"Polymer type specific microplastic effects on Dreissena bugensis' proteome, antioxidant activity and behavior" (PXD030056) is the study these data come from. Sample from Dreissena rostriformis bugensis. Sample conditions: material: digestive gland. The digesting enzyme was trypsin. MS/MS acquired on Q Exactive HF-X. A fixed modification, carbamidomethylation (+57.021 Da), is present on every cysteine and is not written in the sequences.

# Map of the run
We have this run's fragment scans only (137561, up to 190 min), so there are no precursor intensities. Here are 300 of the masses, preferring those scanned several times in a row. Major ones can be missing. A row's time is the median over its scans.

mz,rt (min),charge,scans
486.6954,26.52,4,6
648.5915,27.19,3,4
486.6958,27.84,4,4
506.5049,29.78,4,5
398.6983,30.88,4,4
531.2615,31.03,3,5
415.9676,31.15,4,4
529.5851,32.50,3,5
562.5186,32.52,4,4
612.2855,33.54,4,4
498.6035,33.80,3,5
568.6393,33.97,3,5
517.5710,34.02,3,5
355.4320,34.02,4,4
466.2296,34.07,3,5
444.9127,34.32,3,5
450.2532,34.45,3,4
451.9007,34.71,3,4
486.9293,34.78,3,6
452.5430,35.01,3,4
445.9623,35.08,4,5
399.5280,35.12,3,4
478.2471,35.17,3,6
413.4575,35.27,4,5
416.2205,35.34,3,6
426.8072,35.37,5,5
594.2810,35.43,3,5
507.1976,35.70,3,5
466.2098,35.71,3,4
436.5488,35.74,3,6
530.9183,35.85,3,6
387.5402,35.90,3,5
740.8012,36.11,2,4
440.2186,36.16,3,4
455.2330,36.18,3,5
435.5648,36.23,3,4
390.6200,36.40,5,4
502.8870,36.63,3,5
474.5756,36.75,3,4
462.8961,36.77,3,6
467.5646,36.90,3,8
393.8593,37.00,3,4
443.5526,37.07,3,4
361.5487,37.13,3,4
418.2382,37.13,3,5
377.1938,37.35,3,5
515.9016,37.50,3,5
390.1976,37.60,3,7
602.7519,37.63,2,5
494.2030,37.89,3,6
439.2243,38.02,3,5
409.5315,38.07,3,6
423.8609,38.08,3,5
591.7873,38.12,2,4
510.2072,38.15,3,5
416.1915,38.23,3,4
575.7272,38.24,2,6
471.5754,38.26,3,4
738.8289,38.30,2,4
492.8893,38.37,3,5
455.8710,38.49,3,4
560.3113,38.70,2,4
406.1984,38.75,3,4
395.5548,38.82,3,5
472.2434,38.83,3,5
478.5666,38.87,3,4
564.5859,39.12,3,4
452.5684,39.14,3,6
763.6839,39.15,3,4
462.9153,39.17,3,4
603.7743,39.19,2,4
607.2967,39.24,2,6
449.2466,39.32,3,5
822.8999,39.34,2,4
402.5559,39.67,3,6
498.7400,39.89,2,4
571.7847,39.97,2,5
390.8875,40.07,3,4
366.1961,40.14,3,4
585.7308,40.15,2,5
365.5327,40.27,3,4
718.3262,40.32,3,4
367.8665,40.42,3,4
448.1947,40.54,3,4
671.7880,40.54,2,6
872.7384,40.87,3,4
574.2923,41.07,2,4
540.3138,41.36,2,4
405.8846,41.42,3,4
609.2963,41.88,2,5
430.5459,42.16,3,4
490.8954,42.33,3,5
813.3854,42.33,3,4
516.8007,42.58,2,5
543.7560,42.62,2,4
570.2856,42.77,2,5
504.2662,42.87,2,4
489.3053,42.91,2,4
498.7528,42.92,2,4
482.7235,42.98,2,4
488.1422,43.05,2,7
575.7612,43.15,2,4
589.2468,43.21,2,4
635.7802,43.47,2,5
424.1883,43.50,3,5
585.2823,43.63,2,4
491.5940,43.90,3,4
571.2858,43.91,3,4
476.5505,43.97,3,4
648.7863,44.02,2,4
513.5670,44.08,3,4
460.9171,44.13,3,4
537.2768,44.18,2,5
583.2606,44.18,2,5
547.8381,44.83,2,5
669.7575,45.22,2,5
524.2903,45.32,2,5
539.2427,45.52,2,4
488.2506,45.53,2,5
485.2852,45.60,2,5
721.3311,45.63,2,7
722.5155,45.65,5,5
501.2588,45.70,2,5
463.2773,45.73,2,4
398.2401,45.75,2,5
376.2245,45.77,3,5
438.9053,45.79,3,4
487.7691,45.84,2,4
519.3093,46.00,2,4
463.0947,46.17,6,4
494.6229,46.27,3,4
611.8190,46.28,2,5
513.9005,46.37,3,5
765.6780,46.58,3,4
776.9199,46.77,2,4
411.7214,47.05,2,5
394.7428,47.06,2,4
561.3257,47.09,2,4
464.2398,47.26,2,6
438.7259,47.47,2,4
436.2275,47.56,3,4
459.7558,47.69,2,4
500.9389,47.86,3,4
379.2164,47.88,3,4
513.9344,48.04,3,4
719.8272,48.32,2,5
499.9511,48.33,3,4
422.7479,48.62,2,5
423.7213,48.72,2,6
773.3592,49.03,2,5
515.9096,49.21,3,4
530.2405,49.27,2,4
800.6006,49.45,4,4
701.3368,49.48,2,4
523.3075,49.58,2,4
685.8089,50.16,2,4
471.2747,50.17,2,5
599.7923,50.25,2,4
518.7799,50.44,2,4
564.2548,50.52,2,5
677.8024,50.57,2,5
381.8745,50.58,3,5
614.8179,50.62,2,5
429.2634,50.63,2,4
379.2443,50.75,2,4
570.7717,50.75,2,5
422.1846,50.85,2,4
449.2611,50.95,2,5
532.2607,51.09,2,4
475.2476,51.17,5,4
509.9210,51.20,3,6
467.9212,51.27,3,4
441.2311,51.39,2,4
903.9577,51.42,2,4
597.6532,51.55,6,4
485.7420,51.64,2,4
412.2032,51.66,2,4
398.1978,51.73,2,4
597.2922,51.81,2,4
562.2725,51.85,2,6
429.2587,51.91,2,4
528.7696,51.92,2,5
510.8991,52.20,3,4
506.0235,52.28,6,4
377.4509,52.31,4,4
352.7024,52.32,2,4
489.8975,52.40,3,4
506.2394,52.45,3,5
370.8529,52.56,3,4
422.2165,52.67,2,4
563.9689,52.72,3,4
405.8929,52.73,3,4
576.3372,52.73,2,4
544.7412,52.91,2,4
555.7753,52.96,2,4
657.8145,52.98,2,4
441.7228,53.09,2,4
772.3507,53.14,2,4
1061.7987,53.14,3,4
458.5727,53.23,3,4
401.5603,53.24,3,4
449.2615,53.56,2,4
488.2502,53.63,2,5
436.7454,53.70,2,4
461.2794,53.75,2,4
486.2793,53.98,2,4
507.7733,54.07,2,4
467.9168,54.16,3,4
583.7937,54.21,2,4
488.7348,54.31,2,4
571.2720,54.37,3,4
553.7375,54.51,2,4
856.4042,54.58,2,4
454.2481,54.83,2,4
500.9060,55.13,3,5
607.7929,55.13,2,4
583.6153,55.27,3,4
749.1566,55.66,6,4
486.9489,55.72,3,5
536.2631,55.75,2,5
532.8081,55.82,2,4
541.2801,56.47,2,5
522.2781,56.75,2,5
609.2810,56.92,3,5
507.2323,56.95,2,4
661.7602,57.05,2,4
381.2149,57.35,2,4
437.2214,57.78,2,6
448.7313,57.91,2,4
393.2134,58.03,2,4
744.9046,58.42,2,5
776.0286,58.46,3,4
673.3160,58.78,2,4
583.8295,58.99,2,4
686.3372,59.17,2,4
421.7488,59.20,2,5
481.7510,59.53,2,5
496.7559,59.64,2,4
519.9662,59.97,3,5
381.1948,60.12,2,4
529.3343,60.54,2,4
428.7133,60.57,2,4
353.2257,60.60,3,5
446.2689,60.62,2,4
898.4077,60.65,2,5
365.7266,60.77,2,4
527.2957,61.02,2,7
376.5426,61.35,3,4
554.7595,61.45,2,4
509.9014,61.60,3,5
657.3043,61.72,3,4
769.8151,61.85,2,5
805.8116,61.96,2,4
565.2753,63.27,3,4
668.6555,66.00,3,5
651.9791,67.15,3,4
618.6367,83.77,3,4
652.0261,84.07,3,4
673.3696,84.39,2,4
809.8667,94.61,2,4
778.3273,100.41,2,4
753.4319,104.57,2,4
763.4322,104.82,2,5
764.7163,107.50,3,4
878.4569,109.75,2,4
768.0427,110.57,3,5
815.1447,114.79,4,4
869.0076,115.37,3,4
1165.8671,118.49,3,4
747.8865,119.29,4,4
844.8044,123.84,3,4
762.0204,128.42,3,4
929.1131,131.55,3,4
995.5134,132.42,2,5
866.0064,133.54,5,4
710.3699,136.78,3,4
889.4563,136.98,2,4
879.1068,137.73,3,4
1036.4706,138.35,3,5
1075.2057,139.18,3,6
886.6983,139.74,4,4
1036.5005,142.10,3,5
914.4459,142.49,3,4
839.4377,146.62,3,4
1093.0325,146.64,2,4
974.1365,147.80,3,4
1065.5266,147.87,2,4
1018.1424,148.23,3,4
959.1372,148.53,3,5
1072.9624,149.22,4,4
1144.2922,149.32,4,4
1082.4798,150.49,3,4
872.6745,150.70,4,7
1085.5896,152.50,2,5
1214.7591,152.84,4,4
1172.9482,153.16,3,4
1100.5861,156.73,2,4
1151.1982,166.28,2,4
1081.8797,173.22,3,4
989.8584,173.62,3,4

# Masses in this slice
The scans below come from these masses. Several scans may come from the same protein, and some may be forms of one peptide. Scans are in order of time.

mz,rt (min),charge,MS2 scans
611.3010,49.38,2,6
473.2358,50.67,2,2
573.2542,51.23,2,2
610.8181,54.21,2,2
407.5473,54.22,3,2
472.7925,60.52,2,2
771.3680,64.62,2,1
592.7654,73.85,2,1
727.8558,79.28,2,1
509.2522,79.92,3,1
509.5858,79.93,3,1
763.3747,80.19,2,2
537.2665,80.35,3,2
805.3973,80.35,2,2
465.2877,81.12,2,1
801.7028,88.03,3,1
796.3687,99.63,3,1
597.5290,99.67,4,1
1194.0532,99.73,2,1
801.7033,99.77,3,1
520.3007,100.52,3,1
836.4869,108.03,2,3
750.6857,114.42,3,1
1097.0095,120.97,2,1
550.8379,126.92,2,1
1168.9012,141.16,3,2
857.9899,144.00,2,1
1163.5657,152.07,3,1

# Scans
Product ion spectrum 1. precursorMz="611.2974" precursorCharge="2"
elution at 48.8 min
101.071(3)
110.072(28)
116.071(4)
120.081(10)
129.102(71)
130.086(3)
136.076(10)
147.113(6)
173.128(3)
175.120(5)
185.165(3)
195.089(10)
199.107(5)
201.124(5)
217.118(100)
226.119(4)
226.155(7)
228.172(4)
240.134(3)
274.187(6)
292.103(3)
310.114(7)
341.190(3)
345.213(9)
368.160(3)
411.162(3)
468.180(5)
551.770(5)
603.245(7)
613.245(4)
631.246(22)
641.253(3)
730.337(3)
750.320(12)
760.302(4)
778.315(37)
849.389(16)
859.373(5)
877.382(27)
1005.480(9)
Call: HGDTGYFVKPT
Reliability: confident
Ions assigned:
m/z 217.118: y2+
m/z 345.213: y3+
m/z 195.089: b2+
m/z 310.114: b3+
m/z 411.162: b4+
m/z 468.180: b5+
m/z 631.246: b6+
m/z 778.315: b7+
m/z 877.382: b8+
m/z 1005.480: b9+
m/z 551.770: b10++
m/z 199.107: y2-H2O+
m/z 292.103: b3-H2O+
m/z 760.302: b7-H2O+
m/z 859.373: b8-H2O+
m/z 750.320: a7+
m/z 849.389: a8+
m/z 226.155: internal-KP
m/z 228.172: internal-VK
m/z 368.160: internal-GYF
m/z 110.072: imm. H
m/z 120.081: imm. F
m/z 136.076: imm. Y

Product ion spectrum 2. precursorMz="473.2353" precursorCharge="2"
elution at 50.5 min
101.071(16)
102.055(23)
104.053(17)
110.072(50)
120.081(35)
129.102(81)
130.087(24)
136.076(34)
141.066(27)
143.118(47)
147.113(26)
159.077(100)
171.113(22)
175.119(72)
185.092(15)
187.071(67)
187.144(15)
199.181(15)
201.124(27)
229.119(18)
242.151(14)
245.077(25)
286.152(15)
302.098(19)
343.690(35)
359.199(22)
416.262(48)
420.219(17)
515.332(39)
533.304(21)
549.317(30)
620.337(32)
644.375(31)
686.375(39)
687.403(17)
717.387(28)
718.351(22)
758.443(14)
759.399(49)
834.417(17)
Call: DADEVLQR
Reliability: fairly confident
Ions assigned:
m/z 175.119: y1+
m/z 416.262: y3+
m/z 515.332: y4+
m/z 644.375: y5+
m/z 759.399: y6+
m/z 187.071: b2+
m/z 302.098: b3+
m/z 286.152: y2-NH3+
m/z 159.077: a2+
m/z 101.071: imm. Q
m/z 102.055: imm. E

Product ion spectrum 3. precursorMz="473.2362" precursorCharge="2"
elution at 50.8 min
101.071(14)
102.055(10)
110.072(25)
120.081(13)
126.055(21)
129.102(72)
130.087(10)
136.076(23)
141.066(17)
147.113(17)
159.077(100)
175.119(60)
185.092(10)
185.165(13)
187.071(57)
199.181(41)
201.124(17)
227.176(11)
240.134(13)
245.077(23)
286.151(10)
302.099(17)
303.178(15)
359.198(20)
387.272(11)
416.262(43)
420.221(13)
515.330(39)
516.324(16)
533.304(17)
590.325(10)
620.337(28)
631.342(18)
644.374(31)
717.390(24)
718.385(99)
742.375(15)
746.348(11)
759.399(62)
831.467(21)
The same precursor as scan 2 and at about the same time. Shared peaks include scan 2's b2+, b3+, y1+, y3+, y4+, y5+ and y6+.
Call: DADEVLQR
Reliability: confident
Ions assigned:
m/z 175.119: y1+
m/z 303.178: y2+
m/z 416.262: y3+
m/z 515.330: y4+
m/z 644.374: y5+
m/z 759.399: y6+
m/z 187.071: b2+
m/z 302.099: b3+
m/z 286.151: y2-NH3+
m/z 742.375: y6-NH3+
m/z 159.077: a2+
m/z 245.077: internal-DE
m/z 101.071: imm. Q
m/z 102.055: imm. E

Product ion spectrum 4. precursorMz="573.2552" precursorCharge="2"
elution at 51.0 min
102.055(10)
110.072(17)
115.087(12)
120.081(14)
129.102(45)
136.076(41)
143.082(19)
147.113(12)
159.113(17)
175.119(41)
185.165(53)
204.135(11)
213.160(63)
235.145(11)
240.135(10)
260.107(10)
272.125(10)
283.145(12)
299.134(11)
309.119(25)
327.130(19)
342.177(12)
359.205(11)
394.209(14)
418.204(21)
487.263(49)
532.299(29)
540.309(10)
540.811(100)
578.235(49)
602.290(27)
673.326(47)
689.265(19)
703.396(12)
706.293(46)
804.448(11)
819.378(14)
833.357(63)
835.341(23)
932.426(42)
Call: [-17.0265]-QGASLQCGGER
Reliability: fairly confident
Ions assigned:
m/z 175.119: y1+
m/z 418.204: y4+
m/z 578.235: y5+
m/z 706.293: y6+
m/z 819.378: y7+
m/z 327.130: b4+
m/z 689.265: y6-NH3+
m/z 309.119: b4-H2O+
m/z 299.134: a4+
m/z 102.055: imm. E
Another precursor seems to contribute: VLVCADGAPSR, charge 2, m/z 572.79; its peaks: b2+ 213.160, y3+ 359.205, y5+ 487.263, y6+ 602.290, y7+ 673.326, y8+ 833.357, y9+ 932.426

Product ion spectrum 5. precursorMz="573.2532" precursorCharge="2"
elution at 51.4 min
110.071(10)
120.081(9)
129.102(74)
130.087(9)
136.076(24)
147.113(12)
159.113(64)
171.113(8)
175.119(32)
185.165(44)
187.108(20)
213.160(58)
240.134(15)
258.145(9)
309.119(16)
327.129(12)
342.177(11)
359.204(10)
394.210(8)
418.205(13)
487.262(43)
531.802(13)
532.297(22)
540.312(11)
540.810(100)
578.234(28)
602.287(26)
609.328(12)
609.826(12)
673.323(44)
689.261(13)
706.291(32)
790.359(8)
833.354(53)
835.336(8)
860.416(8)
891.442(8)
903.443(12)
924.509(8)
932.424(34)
The same precursor as scan 4 and at about the same time. The peaks in common include scan 4's b4+, y1+, y4+, y5+ and y6+.
Call: [-17.0265]-QGASLQCGGER
Reliability: fairly confident
Ions assigned:
m/z 175.119: y1+
m/z 418.205: y4+
m/z 578.234: y5+
m/z 706.291: y6+
m/z 327.129: b4+
m/z 689.261: y6-NH3+
m/z 309.119: b4-H2O+
Another precursor seems to contribute: VLVCADGAPSR, charge 2, m/z 572.79; its peaks: b2+ 213.160, y3+ 359.204, y5+ 487.262, y6+ 602.287, y7+ 673.323, y8+ 833.354, y9+ 932.424

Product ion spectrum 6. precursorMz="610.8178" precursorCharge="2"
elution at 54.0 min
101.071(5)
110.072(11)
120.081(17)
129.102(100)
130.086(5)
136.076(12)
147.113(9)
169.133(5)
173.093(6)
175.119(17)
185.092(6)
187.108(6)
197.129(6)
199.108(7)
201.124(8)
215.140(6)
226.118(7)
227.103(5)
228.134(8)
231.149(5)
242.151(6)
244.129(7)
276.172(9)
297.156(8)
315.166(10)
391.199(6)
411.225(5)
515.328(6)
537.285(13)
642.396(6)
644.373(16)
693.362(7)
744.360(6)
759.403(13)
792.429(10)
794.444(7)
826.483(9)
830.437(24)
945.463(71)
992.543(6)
Against scan 3, the neutral mass is about 275.16 Da heavier. The peaks in common include scan 3's y1+, y4+, y5+ and y6+.
Call: FKDADEVLQR
Reliability: confident
Ions assigned:
m/z 175.119: y1+
m/z 515.328: y4+
m/z 644.373: y5+
m/z 759.403: y6+
m/z 830.437: y7+
m/z 945.463: y8+
m/z 537.285: y9++
m/z 276.172: b2+
m/z 391.199: b3+
m/z 315.166: internal-KDA
m/z 101.071: imm. Q
m/z 120.081: imm. F

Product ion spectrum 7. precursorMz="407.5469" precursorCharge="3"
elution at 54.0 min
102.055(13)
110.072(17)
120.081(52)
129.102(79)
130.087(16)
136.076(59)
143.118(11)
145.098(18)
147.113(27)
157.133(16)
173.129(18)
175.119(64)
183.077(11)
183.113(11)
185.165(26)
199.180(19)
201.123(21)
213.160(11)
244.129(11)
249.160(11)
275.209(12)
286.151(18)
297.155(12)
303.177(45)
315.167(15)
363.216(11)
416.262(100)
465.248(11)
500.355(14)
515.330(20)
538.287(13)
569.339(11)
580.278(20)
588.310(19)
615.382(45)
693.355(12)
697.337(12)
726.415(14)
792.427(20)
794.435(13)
Compared with scan 3, the neutral mass is about 275.16 Da heavier. Shared peaks include that scan's y1+, y2+, y3+ and y4+.
Call: FKDADEVLQR
Reliability: fairly confident
Ions assigned:
m/z 175.119: y1+
m/z 303.177: y2+
m/z 416.262: y3+
m/z 515.330: y4+
m/z 286.151: y2-NH3+
m/z 315.167: internal-KDA
m/z 102.055: imm. E
m/z 120.081: imm. F

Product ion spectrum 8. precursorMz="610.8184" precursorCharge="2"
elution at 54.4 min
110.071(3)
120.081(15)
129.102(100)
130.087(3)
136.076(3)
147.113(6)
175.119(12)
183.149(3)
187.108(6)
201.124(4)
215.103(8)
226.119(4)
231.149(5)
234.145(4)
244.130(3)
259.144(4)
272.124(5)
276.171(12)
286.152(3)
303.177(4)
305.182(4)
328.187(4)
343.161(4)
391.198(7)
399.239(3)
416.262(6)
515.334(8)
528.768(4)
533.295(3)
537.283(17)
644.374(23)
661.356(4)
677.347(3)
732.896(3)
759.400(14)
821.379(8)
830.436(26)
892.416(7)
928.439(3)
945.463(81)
The same precursor as scan 6 and at about the same time. The peaks in common include scan 6's b3+, y1+, y4+, y5+, y6+, y7+, y8+ and y9++.
Call: FKDADEVLQR
Reliability: confident
Ions assigned:
m/z 175.119: y1+
m/z 303.177: y2+
m/z 416.262: y3+
m/z 515.334: y4+
m/z 644.374: y5+
m/z 759.400: y6+
m/z 830.436: y7+
m/z 945.463: y8+
m/z 537.283: y9++
m/z 276.171: b2+
m/z 391.198: b3+
m/z 286.152: y2-NH3+
m/z 399.239: y3-NH3+
m/z 928.439: y8-NH3+
m/z 528.768: y9-NH3++
m/z 259.144: b2-NH3+
m/z 244.130: internal-KD
m/z 120.081: imm. F

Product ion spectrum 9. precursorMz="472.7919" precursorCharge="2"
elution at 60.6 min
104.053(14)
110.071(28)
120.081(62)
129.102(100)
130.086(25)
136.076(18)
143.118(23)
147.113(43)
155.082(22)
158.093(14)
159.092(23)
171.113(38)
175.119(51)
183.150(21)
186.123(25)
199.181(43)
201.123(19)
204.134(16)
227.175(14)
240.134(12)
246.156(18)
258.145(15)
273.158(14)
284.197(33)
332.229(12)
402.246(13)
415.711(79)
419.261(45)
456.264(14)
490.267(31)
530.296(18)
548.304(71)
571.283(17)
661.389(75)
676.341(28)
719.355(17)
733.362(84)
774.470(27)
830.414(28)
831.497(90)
Call: LGLIESGKK
Reliability: confident
Ions assigned:
m/z 147.113: y1+
m/z 332.229: y3+
m/z 419.261: y4+
m/z 548.304: y5+
m/z 661.389: y6+
m/z 774.470: y7+
m/z 831.497: y8+
m/z 171.113: b2+
m/z 284.197: b3+
m/z 129.102: y1-H2O+
m/z 130.086: y1-NH3+
m/z 530.296: y5-H2O+
m/z 143.118: a2+
m/z 273.158: internal-SGK

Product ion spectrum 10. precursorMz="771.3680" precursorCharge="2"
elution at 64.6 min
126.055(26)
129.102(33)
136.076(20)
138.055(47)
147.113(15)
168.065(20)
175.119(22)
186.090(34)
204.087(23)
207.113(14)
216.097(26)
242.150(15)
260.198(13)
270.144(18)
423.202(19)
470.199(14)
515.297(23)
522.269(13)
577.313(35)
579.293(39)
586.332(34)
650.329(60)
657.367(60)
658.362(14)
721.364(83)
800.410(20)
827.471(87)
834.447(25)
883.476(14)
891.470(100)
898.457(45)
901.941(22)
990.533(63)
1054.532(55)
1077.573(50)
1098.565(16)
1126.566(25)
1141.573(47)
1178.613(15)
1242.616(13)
Call: ANNTSYGLAAGVM[+15.9949]TR
Reliability: confident
Ions assigned:
m/z 175.119: y1+
m/z 423.202: y3+
m/z 522.269: y4+
m/z 579.293: y5+
m/z 650.329: y6+
m/z 721.364: y7+
m/z 834.447: y8+
m/z 891.470: y9+
m/z 1054.532: y10+
m/z 1141.573: y11+
m/z 1242.616: y12+
m/z 186.090: b2+
m/z 515.297: y5-CH4SO+
m/z 586.332: y6-CH4SO+
m/z 657.367: y7-CH4SO+
m/z 827.471: y9-CH4SO+
m/z 990.533: y10-CH4SO+
m/z 1077.573: y11-CH4SO+
m/z 1178.613: y12-CH4SO+
m/z 470.199: b5-H2O+
m/z 216.097: internal-NT
m/z 242.150: internal-GLA
m/z 136.076: imm. Y

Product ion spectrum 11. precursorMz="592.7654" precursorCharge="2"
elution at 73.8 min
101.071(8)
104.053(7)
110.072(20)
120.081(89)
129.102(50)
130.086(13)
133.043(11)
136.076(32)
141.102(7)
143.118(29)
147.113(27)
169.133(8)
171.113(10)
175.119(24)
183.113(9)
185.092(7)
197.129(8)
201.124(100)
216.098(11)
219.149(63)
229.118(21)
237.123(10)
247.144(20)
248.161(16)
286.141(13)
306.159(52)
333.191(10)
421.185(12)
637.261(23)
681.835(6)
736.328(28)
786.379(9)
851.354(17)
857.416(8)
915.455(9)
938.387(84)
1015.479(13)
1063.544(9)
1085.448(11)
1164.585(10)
Call: VFSDVTDDMR
Reliability: confident
Ions assigned:
m/z 175.119: y1+
m/z 306.159: y2+
m/z 421.185: y3+
m/z 637.261: y5+
m/z 736.328: y6+
m/z 851.354: y7+
m/z 938.387: y8+
m/z 1085.448: y9+
m/z 247.144: b2+
m/z 219.149: a2+
m/z 183.113: internal-VT-H2O
m/z 201.124: internal-VT
m/z 104.053: imm. M
m/z 120.081: imm. F

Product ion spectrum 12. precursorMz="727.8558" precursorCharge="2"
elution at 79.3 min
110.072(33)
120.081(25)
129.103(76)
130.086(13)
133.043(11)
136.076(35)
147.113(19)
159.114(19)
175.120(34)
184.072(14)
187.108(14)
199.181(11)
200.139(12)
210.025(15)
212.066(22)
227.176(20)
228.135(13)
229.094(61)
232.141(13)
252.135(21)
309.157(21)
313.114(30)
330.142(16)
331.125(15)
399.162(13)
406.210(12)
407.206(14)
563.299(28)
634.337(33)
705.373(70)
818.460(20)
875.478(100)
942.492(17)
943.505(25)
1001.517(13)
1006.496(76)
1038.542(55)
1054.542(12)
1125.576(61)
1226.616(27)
Relative to scan 10, this peptide measures about 87.02 Da lighter. Shared peaks include that scan's y1+. Shifted by that mass: that scan's y6+ to 563.299 (y5+ here), y7+ to 634.337 (y6+ here).
Call: NNTSYGLAAGVMTR
Reliability: confident
Ions assigned:
m/z 175.120: y1+
m/z 407.206: y3+
m/z 563.299: y5+
m/z 634.337: y6+
m/z 705.373: y7+
m/z 818.460: y8+
m/z 875.478: y9+
m/z 1038.542: y10+
m/z 1125.576: y11+
m/z 1226.616: y12+
m/z 229.094: b2+
m/z 330.142: b3+
m/z 212.066: b2-NH3+
m/z 313.114: b3-NH3+
m/z 399.162: b4-H2O+
m/z 228.135: internal-AGV
m/z 136.076: imm. Y

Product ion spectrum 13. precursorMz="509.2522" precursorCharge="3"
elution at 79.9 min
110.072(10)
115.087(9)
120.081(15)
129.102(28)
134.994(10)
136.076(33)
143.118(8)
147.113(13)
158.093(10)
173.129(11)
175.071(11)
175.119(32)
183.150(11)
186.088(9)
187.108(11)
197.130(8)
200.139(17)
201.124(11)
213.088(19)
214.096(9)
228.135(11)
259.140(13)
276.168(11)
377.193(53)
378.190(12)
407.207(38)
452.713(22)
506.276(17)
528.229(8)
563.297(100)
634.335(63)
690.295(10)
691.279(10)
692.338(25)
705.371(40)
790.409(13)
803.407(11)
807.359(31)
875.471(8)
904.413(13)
Compared with scan 10, this peptide measures about 15.99 Da lighter. Shared peaks include scan 10's b2+ and y1+. Moved by the same mass: scan 10's y3+ to 407.207, y4+ to 506.276, y5+ to 563.297, y6+ to 634.335, y7+ to 705.371.
Call: ANNTSYGLAAGVMTR
Reliability: confident
Ions assigned:
m/z 175.119: y1+
m/z 276.168: y2+
m/z 407.207: y3+
m/z 506.276: y4+
m/z 563.297: y5+
m/z 634.335: y6+
m/z 705.371: y7+
m/z 875.471: y9+
m/z 186.088: b2+
m/z 259.140: y2-NH3+
m/z 158.093: a2+
m/z 228.135: internal-AGV
m/z 136.076: imm. Y

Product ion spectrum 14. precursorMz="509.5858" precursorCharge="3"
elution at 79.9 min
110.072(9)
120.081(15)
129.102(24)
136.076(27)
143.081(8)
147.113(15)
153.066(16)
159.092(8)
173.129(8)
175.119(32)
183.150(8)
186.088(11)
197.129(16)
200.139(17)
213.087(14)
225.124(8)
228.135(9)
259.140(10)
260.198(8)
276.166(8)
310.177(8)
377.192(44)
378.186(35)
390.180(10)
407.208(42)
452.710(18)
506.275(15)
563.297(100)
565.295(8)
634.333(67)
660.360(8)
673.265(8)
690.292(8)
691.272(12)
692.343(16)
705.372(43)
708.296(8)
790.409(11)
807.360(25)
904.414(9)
Call: ANNTSYGLAAGVMTR picked at isotope +1
Reliability: confident
Ions assigned:
m/z 175.119: y1+
m/z 276.166: y2+
m/z 407.208: y3+
m/z 506.275: y4+
m/z 563.297: y5+
m/z 634.333: y6+
m/z 705.372: y7+
m/z 186.088: b2+
m/z 708.296: b7+
m/z 259.140: y2-NH3+
m/z 390.180: y3-NH3+
m/z 690.292: b7-H2O+
m/z 691.272: b7-NH3+
m/z 143.081: internal-AA
m/z 228.135: internal-AGV
m/z 136.076: imm. Y

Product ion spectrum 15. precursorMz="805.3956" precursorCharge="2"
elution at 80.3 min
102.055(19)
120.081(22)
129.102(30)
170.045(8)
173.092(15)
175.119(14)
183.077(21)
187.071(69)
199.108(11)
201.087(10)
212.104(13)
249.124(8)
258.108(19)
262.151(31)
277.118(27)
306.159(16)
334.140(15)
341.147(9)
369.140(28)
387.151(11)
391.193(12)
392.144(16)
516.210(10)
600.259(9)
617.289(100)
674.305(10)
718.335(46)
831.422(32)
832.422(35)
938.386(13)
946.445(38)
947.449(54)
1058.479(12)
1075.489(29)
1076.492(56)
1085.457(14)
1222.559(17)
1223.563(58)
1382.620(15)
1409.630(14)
Compared with scan 11, the neutral mass is about 425.26 Da heavier. Shared peaks include that scan's y1+, y2+, y8+ and y9+.
Call: VKPTVFSDVTDDMR
Reliability: leaning
Ions assigned:
m/z 175.119: y1+
m/z 306.159: y2+
m/z 938.386: y8+
m/z 1085.457: y9+
m/z 1382.620: y12+
m/z 718.335: b13++
m/z 120.081: imm. F

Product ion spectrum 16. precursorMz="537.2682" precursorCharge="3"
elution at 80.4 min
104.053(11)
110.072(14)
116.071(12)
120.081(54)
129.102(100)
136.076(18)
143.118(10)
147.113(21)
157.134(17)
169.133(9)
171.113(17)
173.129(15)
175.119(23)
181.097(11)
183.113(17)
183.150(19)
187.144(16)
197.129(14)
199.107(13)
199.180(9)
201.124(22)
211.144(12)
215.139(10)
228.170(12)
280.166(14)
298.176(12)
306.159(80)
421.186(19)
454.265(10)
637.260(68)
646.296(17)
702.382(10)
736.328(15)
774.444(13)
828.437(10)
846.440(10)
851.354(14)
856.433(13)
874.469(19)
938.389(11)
Against scan 11, this peptide measures about 425.27 Da heavier. Recurring here: scan 11's y1+, y2+, y3+, y5+, y6+, y7+ and y8+.
Call: VKPTVFSDVTDDMR
Reliability: confident
Ions assigned:
m/z 175.119: y1+
m/z 306.159: y2+
m/z 421.186: y3+
m/z 637.260: y5+
m/z 736.328: y6+
m/z 851.354: y7+
m/z 938.389: y8+
m/z 228.170: b2+
m/z 874.469: b8+
m/z 211.144: b2-NH3+
m/z 171.113: internal-PT-CO
m/z 173.129: internal-TV-CO
m/z 181.097: internal-PT-H2O
m/z 183.113: internal-TV-H2O
m/z 199.107: internal-PT
m/z 201.124: internal-TV
m/z 280.166: internal-PTV-H2O
m/z 298.176: internal-PTV
m/z 104.053: imm. M
m/z 120.081: imm. F

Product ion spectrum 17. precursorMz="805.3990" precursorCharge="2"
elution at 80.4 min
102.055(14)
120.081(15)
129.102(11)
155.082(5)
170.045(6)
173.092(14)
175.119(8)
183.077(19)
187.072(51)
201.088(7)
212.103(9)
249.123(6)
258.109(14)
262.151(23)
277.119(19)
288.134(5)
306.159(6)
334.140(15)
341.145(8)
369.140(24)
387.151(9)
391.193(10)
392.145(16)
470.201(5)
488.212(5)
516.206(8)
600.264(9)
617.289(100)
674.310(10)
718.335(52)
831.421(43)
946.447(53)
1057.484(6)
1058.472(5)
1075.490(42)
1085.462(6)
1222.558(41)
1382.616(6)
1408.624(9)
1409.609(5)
Call: VKPTVFSDVTDDMR
Reliability: doubtful
Ions assigned:
m/z 175.119: y1+
m/z 306.159: y2+
m/z 1085.462: y9+
m/z 1382.616: y12+
m/z 718.335: b13++
m/z 120.081: imm. F

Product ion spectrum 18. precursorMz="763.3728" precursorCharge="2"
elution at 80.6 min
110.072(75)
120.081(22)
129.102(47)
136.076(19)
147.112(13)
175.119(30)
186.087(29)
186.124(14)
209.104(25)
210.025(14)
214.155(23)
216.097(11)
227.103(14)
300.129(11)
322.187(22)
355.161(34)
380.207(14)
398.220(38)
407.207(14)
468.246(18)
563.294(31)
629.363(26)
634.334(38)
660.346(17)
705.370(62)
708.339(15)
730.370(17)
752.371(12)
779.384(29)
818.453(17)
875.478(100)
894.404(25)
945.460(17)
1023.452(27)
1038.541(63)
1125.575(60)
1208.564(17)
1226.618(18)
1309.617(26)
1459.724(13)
Same neutral mass as scan 13, at another charge. Recurring here: scan 13's b2+, y1+, y3+, y5+, y6+, y7+ and y9+.
Call: ANNTSYGLAAGVMTR
Reliability: confident
Ions assigned:
m/z 175.119: y1+
m/z 407.207: y3+
m/z 563.294: y5+
m/z 634.334: y6+
m/z 705.370: y7+
m/z 818.453: y8+
m/z 875.478: y9+
m/z 1038.541: y10+
m/z 1125.575: y11+
m/z 1226.618: y12+
m/z 186.087: b2+
m/z 300.129: b3+
m/z 216.097: internal-NT
m/z 136.076: imm. Y

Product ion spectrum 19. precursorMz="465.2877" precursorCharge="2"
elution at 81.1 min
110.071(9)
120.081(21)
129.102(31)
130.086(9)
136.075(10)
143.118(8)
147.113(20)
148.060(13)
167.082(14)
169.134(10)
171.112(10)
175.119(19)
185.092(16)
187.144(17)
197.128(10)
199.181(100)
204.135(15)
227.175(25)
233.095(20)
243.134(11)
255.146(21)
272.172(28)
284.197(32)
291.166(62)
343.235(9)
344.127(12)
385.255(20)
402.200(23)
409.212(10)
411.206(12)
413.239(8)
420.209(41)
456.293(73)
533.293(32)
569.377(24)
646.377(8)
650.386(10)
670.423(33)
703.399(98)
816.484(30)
Call: ILGLIESGK
Reliability: confident
Ions assigned:
m/z 147.113: y1+
m/z 204.135: y2+
m/z 291.166: y3+
m/z 420.209: y4+
m/z 533.293: y5+
m/z 646.377: y6+
m/z 703.399: y7+
m/z 816.484: y8+
m/z 227.175: b2+
m/z 284.197: b3+
m/z 129.102: y1-H2O+
m/z 130.086: y1-NH3+
m/z 402.200: y4-H2O+
m/z 199.181: a2+
m/z 143.118: internal-LG-CO
m/z 171.112: internal-LG
m/z 243.134: internal-IE
m/z 413.239: internal-GLIE
Another precursor seems to contribute: EMTIAIPR, charge 2, m/z 465.76; its peaks: y1+ 175.119, y2+ 272.172, y3+ 385.255, y4+ 456.293, y5+ 569.377, y6+ 670.423

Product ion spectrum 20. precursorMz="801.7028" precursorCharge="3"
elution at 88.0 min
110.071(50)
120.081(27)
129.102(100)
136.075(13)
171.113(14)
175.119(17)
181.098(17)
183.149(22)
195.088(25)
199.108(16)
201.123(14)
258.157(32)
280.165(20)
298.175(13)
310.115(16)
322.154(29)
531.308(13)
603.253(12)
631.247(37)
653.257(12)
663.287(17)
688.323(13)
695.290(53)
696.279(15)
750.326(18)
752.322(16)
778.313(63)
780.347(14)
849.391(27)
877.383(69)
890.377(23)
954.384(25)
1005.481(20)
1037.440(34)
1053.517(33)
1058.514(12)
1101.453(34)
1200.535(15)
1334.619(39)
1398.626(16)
Relative to scan 1, this peptide measures about 1181.51 Da heavier. The peaks in common include that scan's b2+, b3+, b6+, b7+, b8+ and b9+. Moved by the same mass: scan 1's y2+ to 1398.626 (y12+ here).
Call: HGDTGYFVKPTVFSDVTDDM[+15.9949]R
Reliability: confident
Ions assigned:
m/z 175.119: y1+
m/z 322.154: y2+
m/z 653.257: y5+
m/z 752.322: y6+
m/z 954.384: y8+
m/z 1101.453: y9+
m/z 1398.626: y12+
m/z 195.088: b2+
m/z 310.115: b3+
m/z 631.247: b6+
m/z 778.313: b7+
m/z 877.383: b8+
m/z 1005.481: b9+
m/z 258.157: y2-CH4SO+
m/z 688.323: y6-CH4SO+
m/z 1334.619: y12-CH4SO+
m/z 603.253: a6+
m/z 750.326: a7+
m/z 849.391: a8+
m/z 171.113: internal-PT-CO
m/z 181.098: internal-PT-H2O
m/z 199.108: internal-PT
m/z 201.123: internal-TV
m/z 280.165: internal-PTV-H2O
m/z 298.175: internal-PTV
m/z 110.071: imm. H
m/z 120.081: imm. F
m/z 136.075: imm. Y

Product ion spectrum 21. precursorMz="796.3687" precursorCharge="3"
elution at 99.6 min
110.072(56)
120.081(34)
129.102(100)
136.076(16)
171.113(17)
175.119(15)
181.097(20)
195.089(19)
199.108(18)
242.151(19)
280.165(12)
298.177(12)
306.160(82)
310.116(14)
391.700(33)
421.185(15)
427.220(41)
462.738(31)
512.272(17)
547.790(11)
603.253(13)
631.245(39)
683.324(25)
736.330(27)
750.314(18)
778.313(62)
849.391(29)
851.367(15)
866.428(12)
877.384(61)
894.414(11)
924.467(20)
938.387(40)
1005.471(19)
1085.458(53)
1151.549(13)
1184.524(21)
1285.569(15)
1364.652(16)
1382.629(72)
Relative to scan 20, this peptide measures about 16.00 Da lighter. Shared peaks include that scan's b2+, b3+, b6+, b7+, b8+, b9+ and y1+. Shifted by that mass: scan 20's y2+ to 306.160, y6+ to 736.330, y8+ to 938.387, y9+ to 1085.458, y12+ to 1382.629.
Call: HGDTGYFVKPTVFSDVTDDMR
Reliability: confident
Ions assigned:
m/z 175.119: y1+
m/z 306.160: y2+
m/z 421.185: y3+
m/z 736.330: y6+
m/z 851.367: y7+
m/z 938.387: y8+
m/z 1085.458: y9+
m/z 1184.524: y10+
m/z 1285.569: y11+
m/z 1382.629: y12+
m/z 195.089: b2+
m/z 310.116: b3+
m/z 631.245: b6+
m/z 778.313: b7+
m/z 877.384: b8+
m/z 1005.471: b9+
m/z 603.253: a6+
m/z 849.391: a8+
m/z 171.113: internal-PT-CO
m/z 181.097: internal-PT-H2O
m/z 199.108: internal-PT
m/z 280.165: internal-PTV-H2O
m/z 298.177: internal-PTV
m/z 110.072: imm. H
m/z 120.081: imm. F
m/z 136.076: imm. Y

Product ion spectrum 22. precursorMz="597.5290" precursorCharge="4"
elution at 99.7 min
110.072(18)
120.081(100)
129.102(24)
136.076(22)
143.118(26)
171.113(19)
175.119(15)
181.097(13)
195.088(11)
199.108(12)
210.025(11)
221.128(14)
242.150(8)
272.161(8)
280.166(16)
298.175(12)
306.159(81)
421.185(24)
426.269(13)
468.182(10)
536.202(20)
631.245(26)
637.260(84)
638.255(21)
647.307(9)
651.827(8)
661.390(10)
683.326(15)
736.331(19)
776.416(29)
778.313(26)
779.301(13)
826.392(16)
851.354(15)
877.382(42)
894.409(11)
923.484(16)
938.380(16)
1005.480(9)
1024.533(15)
The same neutral mass as scan 21, in a different charge state and at about the same time. The peaks in common include that scan's b8+, b9+, y1+, y2+, y3+, y6+, y7+ and y8+.
Call: HGDTGYFVKPTVFSDVTDDMR
Reliability: confident
Ions assigned:
m/z 175.119: y1+
m/z 306.159: y2+
m/z 421.185: y3+
m/z 637.260: y5+
m/z 736.331: y6+
m/z 851.354: y7+
m/z 938.380: y8+
m/z 195.088: b2+
m/z 468.182: b5+
m/z 631.245: b6+
m/z 778.313: b7+
m/z 877.382: b8+
m/z 1005.480: b9+
m/z 651.827: b12++
m/z 826.392: b15++
m/z 171.113: internal-PT-CO
m/z 181.097: internal-PT-H2O
m/z 199.108: internal-PT
m/z 280.166: internal-PTV-H2O
m/z 298.175: internal-PTV
m/z 426.269: internal-VKPT
m/z 647.307: internal-PTVFSD
m/z 110.072: imm. H
m/z 120.081: imm. F
m/z 136.076: imm. Y

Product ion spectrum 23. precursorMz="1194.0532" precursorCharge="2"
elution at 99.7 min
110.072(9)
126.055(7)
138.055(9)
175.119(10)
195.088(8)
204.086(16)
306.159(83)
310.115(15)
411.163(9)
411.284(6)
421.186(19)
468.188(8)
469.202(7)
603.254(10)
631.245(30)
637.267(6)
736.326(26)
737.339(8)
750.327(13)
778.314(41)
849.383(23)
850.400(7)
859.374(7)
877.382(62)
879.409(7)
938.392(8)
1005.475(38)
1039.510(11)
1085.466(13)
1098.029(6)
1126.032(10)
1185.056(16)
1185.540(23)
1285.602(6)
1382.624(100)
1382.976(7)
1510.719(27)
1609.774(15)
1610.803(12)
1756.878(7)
The same neutral mass as scan 22, in a different charge state and at about the same time. Shared peaks include scan 22's b8+, b9+, y1+, y2+, y3+, y5+, y6+ and y8+.
Call: HGDTGYFVKPTVFSDVTDDMR
Reliability: confident
Ions assigned:
m/z 175.119: y1+
m/z 306.159: y2+
m/z 421.186: y3+
m/z 637.267: y5+
m/z 736.326: y6+
m/z 938.392: y8+
m/z 1085.466: y9+
m/z 1382.624: y12+
m/z 1510.719: y13+
m/z 1609.774: y14+
m/z 1756.878: y15+
m/z 1039.510: y18++
m/z 195.088: b2+
m/z 310.115: b3+
m/z 411.163: b4+
m/z 468.188: b5+
m/z 631.245: b6+
m/z 778.314: b7+
m/z 877.382: b8+
m/z 1005.475: b9+
m/z 859.374: b8-H2O+
m/z 1285.602: b12-NH3+
m/z 603.254: a6+
m/z 1185.056: precursor-H2O++
m/z 1185.540: precursor-NH3++
m/z 110.072: imm. H

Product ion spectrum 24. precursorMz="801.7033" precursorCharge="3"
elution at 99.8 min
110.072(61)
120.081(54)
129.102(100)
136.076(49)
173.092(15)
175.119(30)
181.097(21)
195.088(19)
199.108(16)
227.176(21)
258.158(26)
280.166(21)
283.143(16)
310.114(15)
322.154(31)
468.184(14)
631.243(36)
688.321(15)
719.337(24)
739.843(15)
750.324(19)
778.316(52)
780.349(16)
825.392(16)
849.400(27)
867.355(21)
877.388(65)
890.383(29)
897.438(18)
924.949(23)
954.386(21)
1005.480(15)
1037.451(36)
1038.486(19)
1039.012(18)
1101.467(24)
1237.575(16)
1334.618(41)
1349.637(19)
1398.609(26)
Same precursor as scan 20, but 12 min later. Recurring here: scan 20's b7+, b8+, b9+, y1+, y2+, y8+, y9+ and y12+.
Call: HGDTGYFVKPTVFSDVTDDM[+15.9949]R
Reliability: confident
Ions assigned:
m/z 175.119: y1+
m/z 322.154: y2+
m/z 867.355: y7+
m/z 954.386: y8+
m/z 1101.467: y9+
m/z 1398.609: y12+
m/z 195.088: b2+
m/z 310.114: b3+
m/z 468.184: b5+
m/z 631.243: b6+
m/z 778.316: b7+
m/z 877.388: b8+
m/z 1005.480: b9+
m/z 258.158: y2-CH4SO+
m/z 890.383: y8-CH4SO+
m/z 1037.451: y9-CH4SO+
m/z 1237.575: y11-CH4SO+
m/z 1334.618: y12-CH4SO+
m/z 1038.486: y18-H2O++
m/z 750.324: a7+
m/z 181.097: internal-PT-H2O
m/z 199.108: internal-PT
m/z 110.072: imm. H
m/z 120.081: imm. F
m/z 136.076: imm. Y

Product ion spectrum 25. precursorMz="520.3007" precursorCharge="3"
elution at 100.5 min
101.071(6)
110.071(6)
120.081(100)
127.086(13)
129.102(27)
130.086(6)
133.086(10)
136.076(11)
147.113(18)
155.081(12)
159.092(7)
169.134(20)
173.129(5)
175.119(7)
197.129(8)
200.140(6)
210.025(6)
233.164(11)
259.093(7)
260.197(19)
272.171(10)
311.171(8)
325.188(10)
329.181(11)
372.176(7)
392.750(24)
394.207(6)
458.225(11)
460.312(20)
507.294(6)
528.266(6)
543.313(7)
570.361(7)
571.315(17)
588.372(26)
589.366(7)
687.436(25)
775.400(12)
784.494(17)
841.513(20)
Call: AKEEIFGPVQSILK
Reliability: confident
Ions assigned:
m/z 147.113: y1+
m/z 260.197: y2+
m/z 460.312: y4+
m/z 588.372: y5+
m/z 687.436: y6+
m/z 784.494: y7+
m/z 392.750: y7++
m/z 841.513: y8+
m/z 200.140: b2+
m/z 329.181: b3+
m/z 458.225: b4+
m/z 571.315: b5+
m/z 775.400: b7+
m/z 129.102: y1-H2O+
m/z 130.086: y1-NH3+
m/z 570.361: y5-H2O+
m/z 311.171: b3-H2O+
m/z 543.313: a5+
m/z 127.086: internal-GP-CO
m/z 155.081: internal-GP
m/z 169.134: internal-PV-CO
m/z 197.129: internal-PV
m/z 259.093: internal-EE
m/z 325.188: internal-PVQ
m/z 372.176: internal-EEI
m/z 101.071: imm. Q
m/z 120.081: imm. F

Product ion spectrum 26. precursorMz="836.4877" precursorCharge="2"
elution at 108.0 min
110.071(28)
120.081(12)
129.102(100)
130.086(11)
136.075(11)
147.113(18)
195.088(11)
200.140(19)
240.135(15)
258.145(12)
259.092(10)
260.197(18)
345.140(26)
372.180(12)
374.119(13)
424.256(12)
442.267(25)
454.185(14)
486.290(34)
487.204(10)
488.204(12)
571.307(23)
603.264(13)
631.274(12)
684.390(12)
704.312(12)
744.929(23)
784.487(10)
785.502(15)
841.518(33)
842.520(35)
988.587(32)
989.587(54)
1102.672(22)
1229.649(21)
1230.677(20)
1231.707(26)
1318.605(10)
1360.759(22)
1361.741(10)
Against scan 25, the neutral mass is about 113.08 Da heavier. The peaks in common include that scan's y1+, y2+, y7+ and y8+. Moved by the same mass: scan 25's b3+ to 442.267 (b4+ here), b4+ to 571.307 (b5+ here), b5+ to 684.390 (b6+ here).
Call: IAKEEIFGPVQSILK
Reliability: confident
Ions assigned:
m/z 147.113: y1+
m/z 260.197: y2+
m/z 784.487: y7+
m/z 841.518: y8+
m/z 988.587: y9+
m/z 442.267: b4+
m/z 571.307: b5+
m/z 684.390: b6+
m/z 129.102: y1-H2O+
m/z 130.086: y1-NH3+
m/z 486.290: y9-NH3++
m/z 424.256: b4-H2O+
m/z 120.081: imm. F
m/z 842.520: y8+ 13C

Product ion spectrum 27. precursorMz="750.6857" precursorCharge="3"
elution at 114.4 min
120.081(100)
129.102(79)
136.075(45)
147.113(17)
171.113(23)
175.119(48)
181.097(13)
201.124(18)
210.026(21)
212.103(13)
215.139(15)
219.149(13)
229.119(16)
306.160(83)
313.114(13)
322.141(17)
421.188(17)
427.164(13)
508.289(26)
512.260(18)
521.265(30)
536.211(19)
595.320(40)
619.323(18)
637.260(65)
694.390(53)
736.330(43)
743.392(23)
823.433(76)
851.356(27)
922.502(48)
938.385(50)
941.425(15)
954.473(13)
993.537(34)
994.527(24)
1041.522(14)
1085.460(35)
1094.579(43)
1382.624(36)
Against scan 21, the neutral mass is about 137.05 Da lighter. Shared peaks include scan 21's y1+, y2+, y3+, y6+, y7+, y8+, y9+ and y12+.
Call: GDTGYFVKPTVFSDVTDDMR
Reliability: confident
Ions assigned:
m/z 175.119: y1+
m/z 306.160: y2+
m/z 421.188: y3+
m/z 536.211: y4+
m/z 637.260: y5+
m/z 736.330: y6+
m/z 851.356: y7+
m/z 938.385: y8+
m/z 1085.460: y9+
m/z 1382.624: y12+
m/z 313.114: b4-H2O+
m/z 201.124: internal-TV
m/z 322.141: internal-TGY
m/z 120.081: imm. F
m/z 136.075: imm. Y

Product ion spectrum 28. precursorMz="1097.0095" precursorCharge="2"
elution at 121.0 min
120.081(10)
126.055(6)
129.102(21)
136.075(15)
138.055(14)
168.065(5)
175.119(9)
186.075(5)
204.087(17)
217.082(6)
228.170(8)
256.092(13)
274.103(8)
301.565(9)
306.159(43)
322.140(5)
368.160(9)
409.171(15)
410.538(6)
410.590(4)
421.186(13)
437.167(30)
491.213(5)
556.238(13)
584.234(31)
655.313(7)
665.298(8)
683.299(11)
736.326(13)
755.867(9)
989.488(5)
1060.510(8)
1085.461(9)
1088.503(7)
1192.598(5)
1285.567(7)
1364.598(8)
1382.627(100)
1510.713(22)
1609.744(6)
Against scan 27, this peptide measures about 57.03 Da lighter. Shared peaks include that scan's y1+, y2+, y3+, y6+, y9+ and y12+.
Call: DTGYFVKPTVFSDVTDDMR
Reliability: confident
Ions assigned:
m/z 175.119: y1+
m/z 306.159: y2+
m/z 421.186: y3+
m/z 736.326: y6+
m/z 1085.461: y9+
m/z 1285.567: y11+
m/z 1382.627: y12+
m/z 1510.713: y13+
m/z 755.867: y13++
m/z 217.082: b2+
m/z 274.103: b3+
m/z 437.167: b4+
m/z 584.234: b5+
m/z 683.299: b6+
m/z 1364.598: y12-H2O+
m/z 256.092: b3-H2O+
m/z 665.298: b6-H2O+
m/z 409.171: a4+
m/z 556.238: a5+
m/z 1088.503: precursor-NH3++
m/z 228.170: internal-VK
m/z 322.140: internal-TGY
m/z 368.160: internal-GYF
m/z 120.081: imm. F
m/z 136.075: imm. Y

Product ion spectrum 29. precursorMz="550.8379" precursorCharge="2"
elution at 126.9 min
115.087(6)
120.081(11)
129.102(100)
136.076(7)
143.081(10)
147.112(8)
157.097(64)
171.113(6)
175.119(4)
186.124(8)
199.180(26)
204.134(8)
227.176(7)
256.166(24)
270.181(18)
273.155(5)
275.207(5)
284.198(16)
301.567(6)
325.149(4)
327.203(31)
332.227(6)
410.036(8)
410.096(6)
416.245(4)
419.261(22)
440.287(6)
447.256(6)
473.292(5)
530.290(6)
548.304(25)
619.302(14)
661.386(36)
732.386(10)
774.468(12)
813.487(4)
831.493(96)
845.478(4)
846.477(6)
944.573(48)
Relative to scan 9, the neutral mass is about 156.09 Da heavier. Recurring here: scan 9's y1+, y3+, y4+, y5+, y6+, y7+ and y8+. Shifted by that mass: that scan's b2+ to 327.203 (b3+ here), b3+ to 440.287 (b4+ here).
Call: [+43.0058]-ILGLIESGKK
Reliability: fairly confident
Ions assigned:
m/z 147.112: y1+
m/z 275.207: y2+
m/z 332.227: y3+
m/z 419.261: y4+
m/z 548.304: y5+
m/z 661.386: y6+
m/z 774.468: y7+
m/z 831.493: y8+
m/z 416.245: y8++
m/z 944.573: y9+
m/z 157.097: b1+
m/z 270.181: b2+
m/z 327.203: b3+
m/z 440.287: b4+
m/z 530.290: y5-H2O+
m/z 813.487: y8-H2O+
m/z 129.102: a1+
m/z 171.113: internal-LG
m/z 186.124: internal-GK
m/z 199.180: internal-LI-CO
m/z 227.176: internal-LI
m/z 273.155: internal-SGK
m/z 284.198: internal-LGL

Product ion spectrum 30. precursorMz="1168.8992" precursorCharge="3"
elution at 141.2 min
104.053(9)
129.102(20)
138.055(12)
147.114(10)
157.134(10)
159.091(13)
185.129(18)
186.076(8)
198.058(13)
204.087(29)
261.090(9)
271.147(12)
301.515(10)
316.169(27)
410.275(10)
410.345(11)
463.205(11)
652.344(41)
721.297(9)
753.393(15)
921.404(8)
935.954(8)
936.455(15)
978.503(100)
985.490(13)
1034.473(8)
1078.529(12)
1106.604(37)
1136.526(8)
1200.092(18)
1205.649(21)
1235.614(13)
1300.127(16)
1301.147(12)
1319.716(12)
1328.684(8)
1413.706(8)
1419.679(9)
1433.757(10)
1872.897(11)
Call: ALMM[+15.9949]SQNLEAGSVWVNCYDIVKPQTPFGGFK picked at isotope +1
Reliability: fairly confident
Ions assigned:
m/z 147.114: y1+
m/z 652.344: y6+
m/z 753.393: y7+
m/z 978.503: y9+
m/z 1106.604: y10+
m/z 1205.649: y11+
m/z 1433.757: y13+
m/z 935.954: y16++
m/z 985.490: y17++
m/z 1078.529: y18++
m/z 1200.092: y21++
m/z 1235.614: y22++
m/z 1300.127: y23++
m/z 1413.706: y25++
m/z 185.129: b2+
m/z 316.169: b3+
m/z 463.205: b4+
m/z 1034.473: b9+
m/z 129.102: y1-H2O+
m/z 157.134: a2+
m/z 104.053: imm. M
m/z 159.091: imm. W
m/z 936.455: y16++ 13C

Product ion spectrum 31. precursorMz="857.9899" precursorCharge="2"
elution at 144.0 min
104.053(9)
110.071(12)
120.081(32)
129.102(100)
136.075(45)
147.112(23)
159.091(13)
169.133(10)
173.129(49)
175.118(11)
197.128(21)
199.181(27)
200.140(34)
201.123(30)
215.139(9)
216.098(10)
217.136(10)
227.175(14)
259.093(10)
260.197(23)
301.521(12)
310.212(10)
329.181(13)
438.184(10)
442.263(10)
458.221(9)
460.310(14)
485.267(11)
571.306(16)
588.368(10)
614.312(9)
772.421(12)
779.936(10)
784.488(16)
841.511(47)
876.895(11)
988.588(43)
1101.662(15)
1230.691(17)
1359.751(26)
Relative to scan 26, the neutral mass is about 43.00 Da heavier. Shared peaks include scan 26's y1+, y2+, y7+, y8+ and y9+. Moved by the same mass: that scan's b4+ to 485.267, b5+ to 614.312.
Call: [+43.0058]-IAKEEIFGPVQSILK
Reliability: fairly confident
Ions assigned:
m/z 147.112: y1+
m/z 260.197: y2+
m/z 460.310: y4+
m/z 588.368: y5+
m/z 784.488: y7+
m/z 841.511: y8+
m/z 988.588: y9+
m/z 1101.662: y10+
m/z 1230.691: y11+
m/z 1359.751: y12+
m/z 779.936: y14++
m/z 485.267: b4+
m/z 614.312: b5+
m/z 129.102: a1+
m/z 200.140: a2+
m/z 169.133: internal-PV-CO
m/z 173.129: internal-SI-CO
m/z 197.128: internal-PV
m/z 199.181: internal-IL-CO
m/z 201.123: internal-SI
m/z 216.098: internal-QS
m/z 227.175: internal-IL
m/z 259.093: internal-EE
m/z 329.181: internal-AKE
m/z 442.263: internal-QSIL
m/z 458.221: internal-AKEE
m/z 120.081: imm. F

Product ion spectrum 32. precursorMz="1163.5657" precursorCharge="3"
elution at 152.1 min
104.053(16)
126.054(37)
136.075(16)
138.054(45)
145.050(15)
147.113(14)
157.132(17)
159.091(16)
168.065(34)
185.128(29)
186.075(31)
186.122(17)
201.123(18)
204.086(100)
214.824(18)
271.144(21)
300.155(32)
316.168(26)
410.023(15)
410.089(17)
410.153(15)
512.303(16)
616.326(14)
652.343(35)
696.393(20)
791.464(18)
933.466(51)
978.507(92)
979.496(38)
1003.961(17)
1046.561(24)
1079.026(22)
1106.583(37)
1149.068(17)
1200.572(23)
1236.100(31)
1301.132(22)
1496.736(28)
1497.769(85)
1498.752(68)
Call: ALMMSQNLEAGSVWVN[+0.9840]CYDIVKPQTPFGGFK
Reliability: leaning
Ions assigned:
m/z 147.113: y1+
m/z 652.343: y6+
m/z 978.507: y9+
m/z 1106.583: y10+
m/z 1079.026: y18++
m/z 1200.572: y21++
m/z 1236.100: y22++
m/z 185.128: b2+
m/z 316.168: b3+
m/z 157.132: a2+
m/z 104.053: imm. M
m/z 136.075: imm. Y
m/z 159.091: imm. W

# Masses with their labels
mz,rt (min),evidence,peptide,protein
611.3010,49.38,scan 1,HGDTGYFVKPT,Omega-crystallin (A0A9D4G6D6)
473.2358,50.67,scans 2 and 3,DADEVLQR,Omega-crystallin (A0A9D4G6D6)
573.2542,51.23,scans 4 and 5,[-17.0265]-QGASLQCGGER,Omega-crystallin (A0A9D4G6D6)
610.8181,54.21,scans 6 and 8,FKDADEVLQR,Omega-crystallin (A0A9D4G6D6)
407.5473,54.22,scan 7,FKDADEVLQR,Omega-crystallin (A0A9D4G6D6)
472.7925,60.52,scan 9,LGLIESGKK,Omega-crystallin (A0A9D4G6D6)
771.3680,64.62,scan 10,ANNTSYGLAAGVM[+15.9949]TR,Omega-crystallin (A0A9D4G6D6)
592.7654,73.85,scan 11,VFSDVTDDMR,Omega-crystallin (A0A9D4G6D6)
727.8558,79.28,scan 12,NNTSYGLAAGVMTR,Omega-crystallin (A0A9D4G6D6)
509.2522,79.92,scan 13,ANNTSYGLAAGVMTR,Omega-crystallin (A0A9D4G6D6)
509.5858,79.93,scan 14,ANNTSYGLAAGVMTR picked at isotope +1,Omega-crystallin (A0A9D4G6D6)
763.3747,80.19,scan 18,ANNTSYGLAAGVMTR,Omega-crystallin (A0A9D4G6D6)
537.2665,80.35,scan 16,VKPTVFSDVTDDMR,Omega-crystallin (A0A9D4G6D6)
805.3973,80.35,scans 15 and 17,VKPTVFSDVTDDMR (uncertain),"Omega-crystallin (A0A9D4G6D6), if the peptide is right"
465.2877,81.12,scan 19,ILGLIESGK,Omega-crystallin (A0A9D4G6D6)
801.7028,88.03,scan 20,HGDTGYFVKPTVFSDVTDDM[+15.9949]R,Omega-crystallin (A0A9D4G6D6)
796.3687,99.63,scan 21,HGDTGYFVKPTVFSDVTDDMR,Omega-crystallin (A0A9D4G6D6)
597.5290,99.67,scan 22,HGDTGYFVKPTVFSDVTDDMR,Omega-crystallin (A0A9D4G6D6)
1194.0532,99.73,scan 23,HGDTGYFVKPTVFSDVTDDMR,Omega-crystallin (A0A9D4G6D6)
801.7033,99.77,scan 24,HGDTGYFVKPTVFSDVTDDM[+15.9949]R,Omega-crystallin (A0A9D4G6D6)
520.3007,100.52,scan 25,AKEEIFGPVQSILK,Omega-crystallin (A0A9D4G6D6)
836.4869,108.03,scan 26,IAKEEIFGPVQSILK,Omega-crystallin (A0A9D4G6D6)
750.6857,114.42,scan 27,GDTGYFVKPTVFSDVTDDMR,Omega-crystallin (A0A9D4G6D6)
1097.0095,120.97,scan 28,DTGYFVKPTVFSDVTDDMR,Omega-crystallin (A0A9D4G6D6)
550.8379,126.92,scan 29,[+43.0058]-ILGLIESGKK,Omega-crystallin (A0A9D4G6D6)
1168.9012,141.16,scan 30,ALMM[+15.9949]SQNLEAGSVWVNCYDIVKPQTPFGGFK picked at isotope +1,Omega-crystallin (A0A9D4G6D6)
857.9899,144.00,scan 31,[+43.0058]-IAKEEIFGPVQSILK,Omega-crystallin (A0A9D4G6D6)
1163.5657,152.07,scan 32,ALMMSQNLEAGSVWVN[+0.9840]CYDIVKPQTPFGGFK (uncertain),"Omega-crystallin (A0A9D4G6D6), if the peptide is right"

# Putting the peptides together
- Scans 1, 2, 3, 4, 5, 6, 7, 8, 9, 10, 11, 12, 13, 14, 16, 18, 19, 20, 21, 22, 23, 24, 25, 26, 27, 28, 29, 30 and 31: 17 peptides of Omega-crystallin (DPMN_137936, A0A9D4G6D6, Dreissena polymorpha). These scans cover residues 345-426 and 431-461 of its 492 residues. Scans 15, 17 and 32 may belong here too.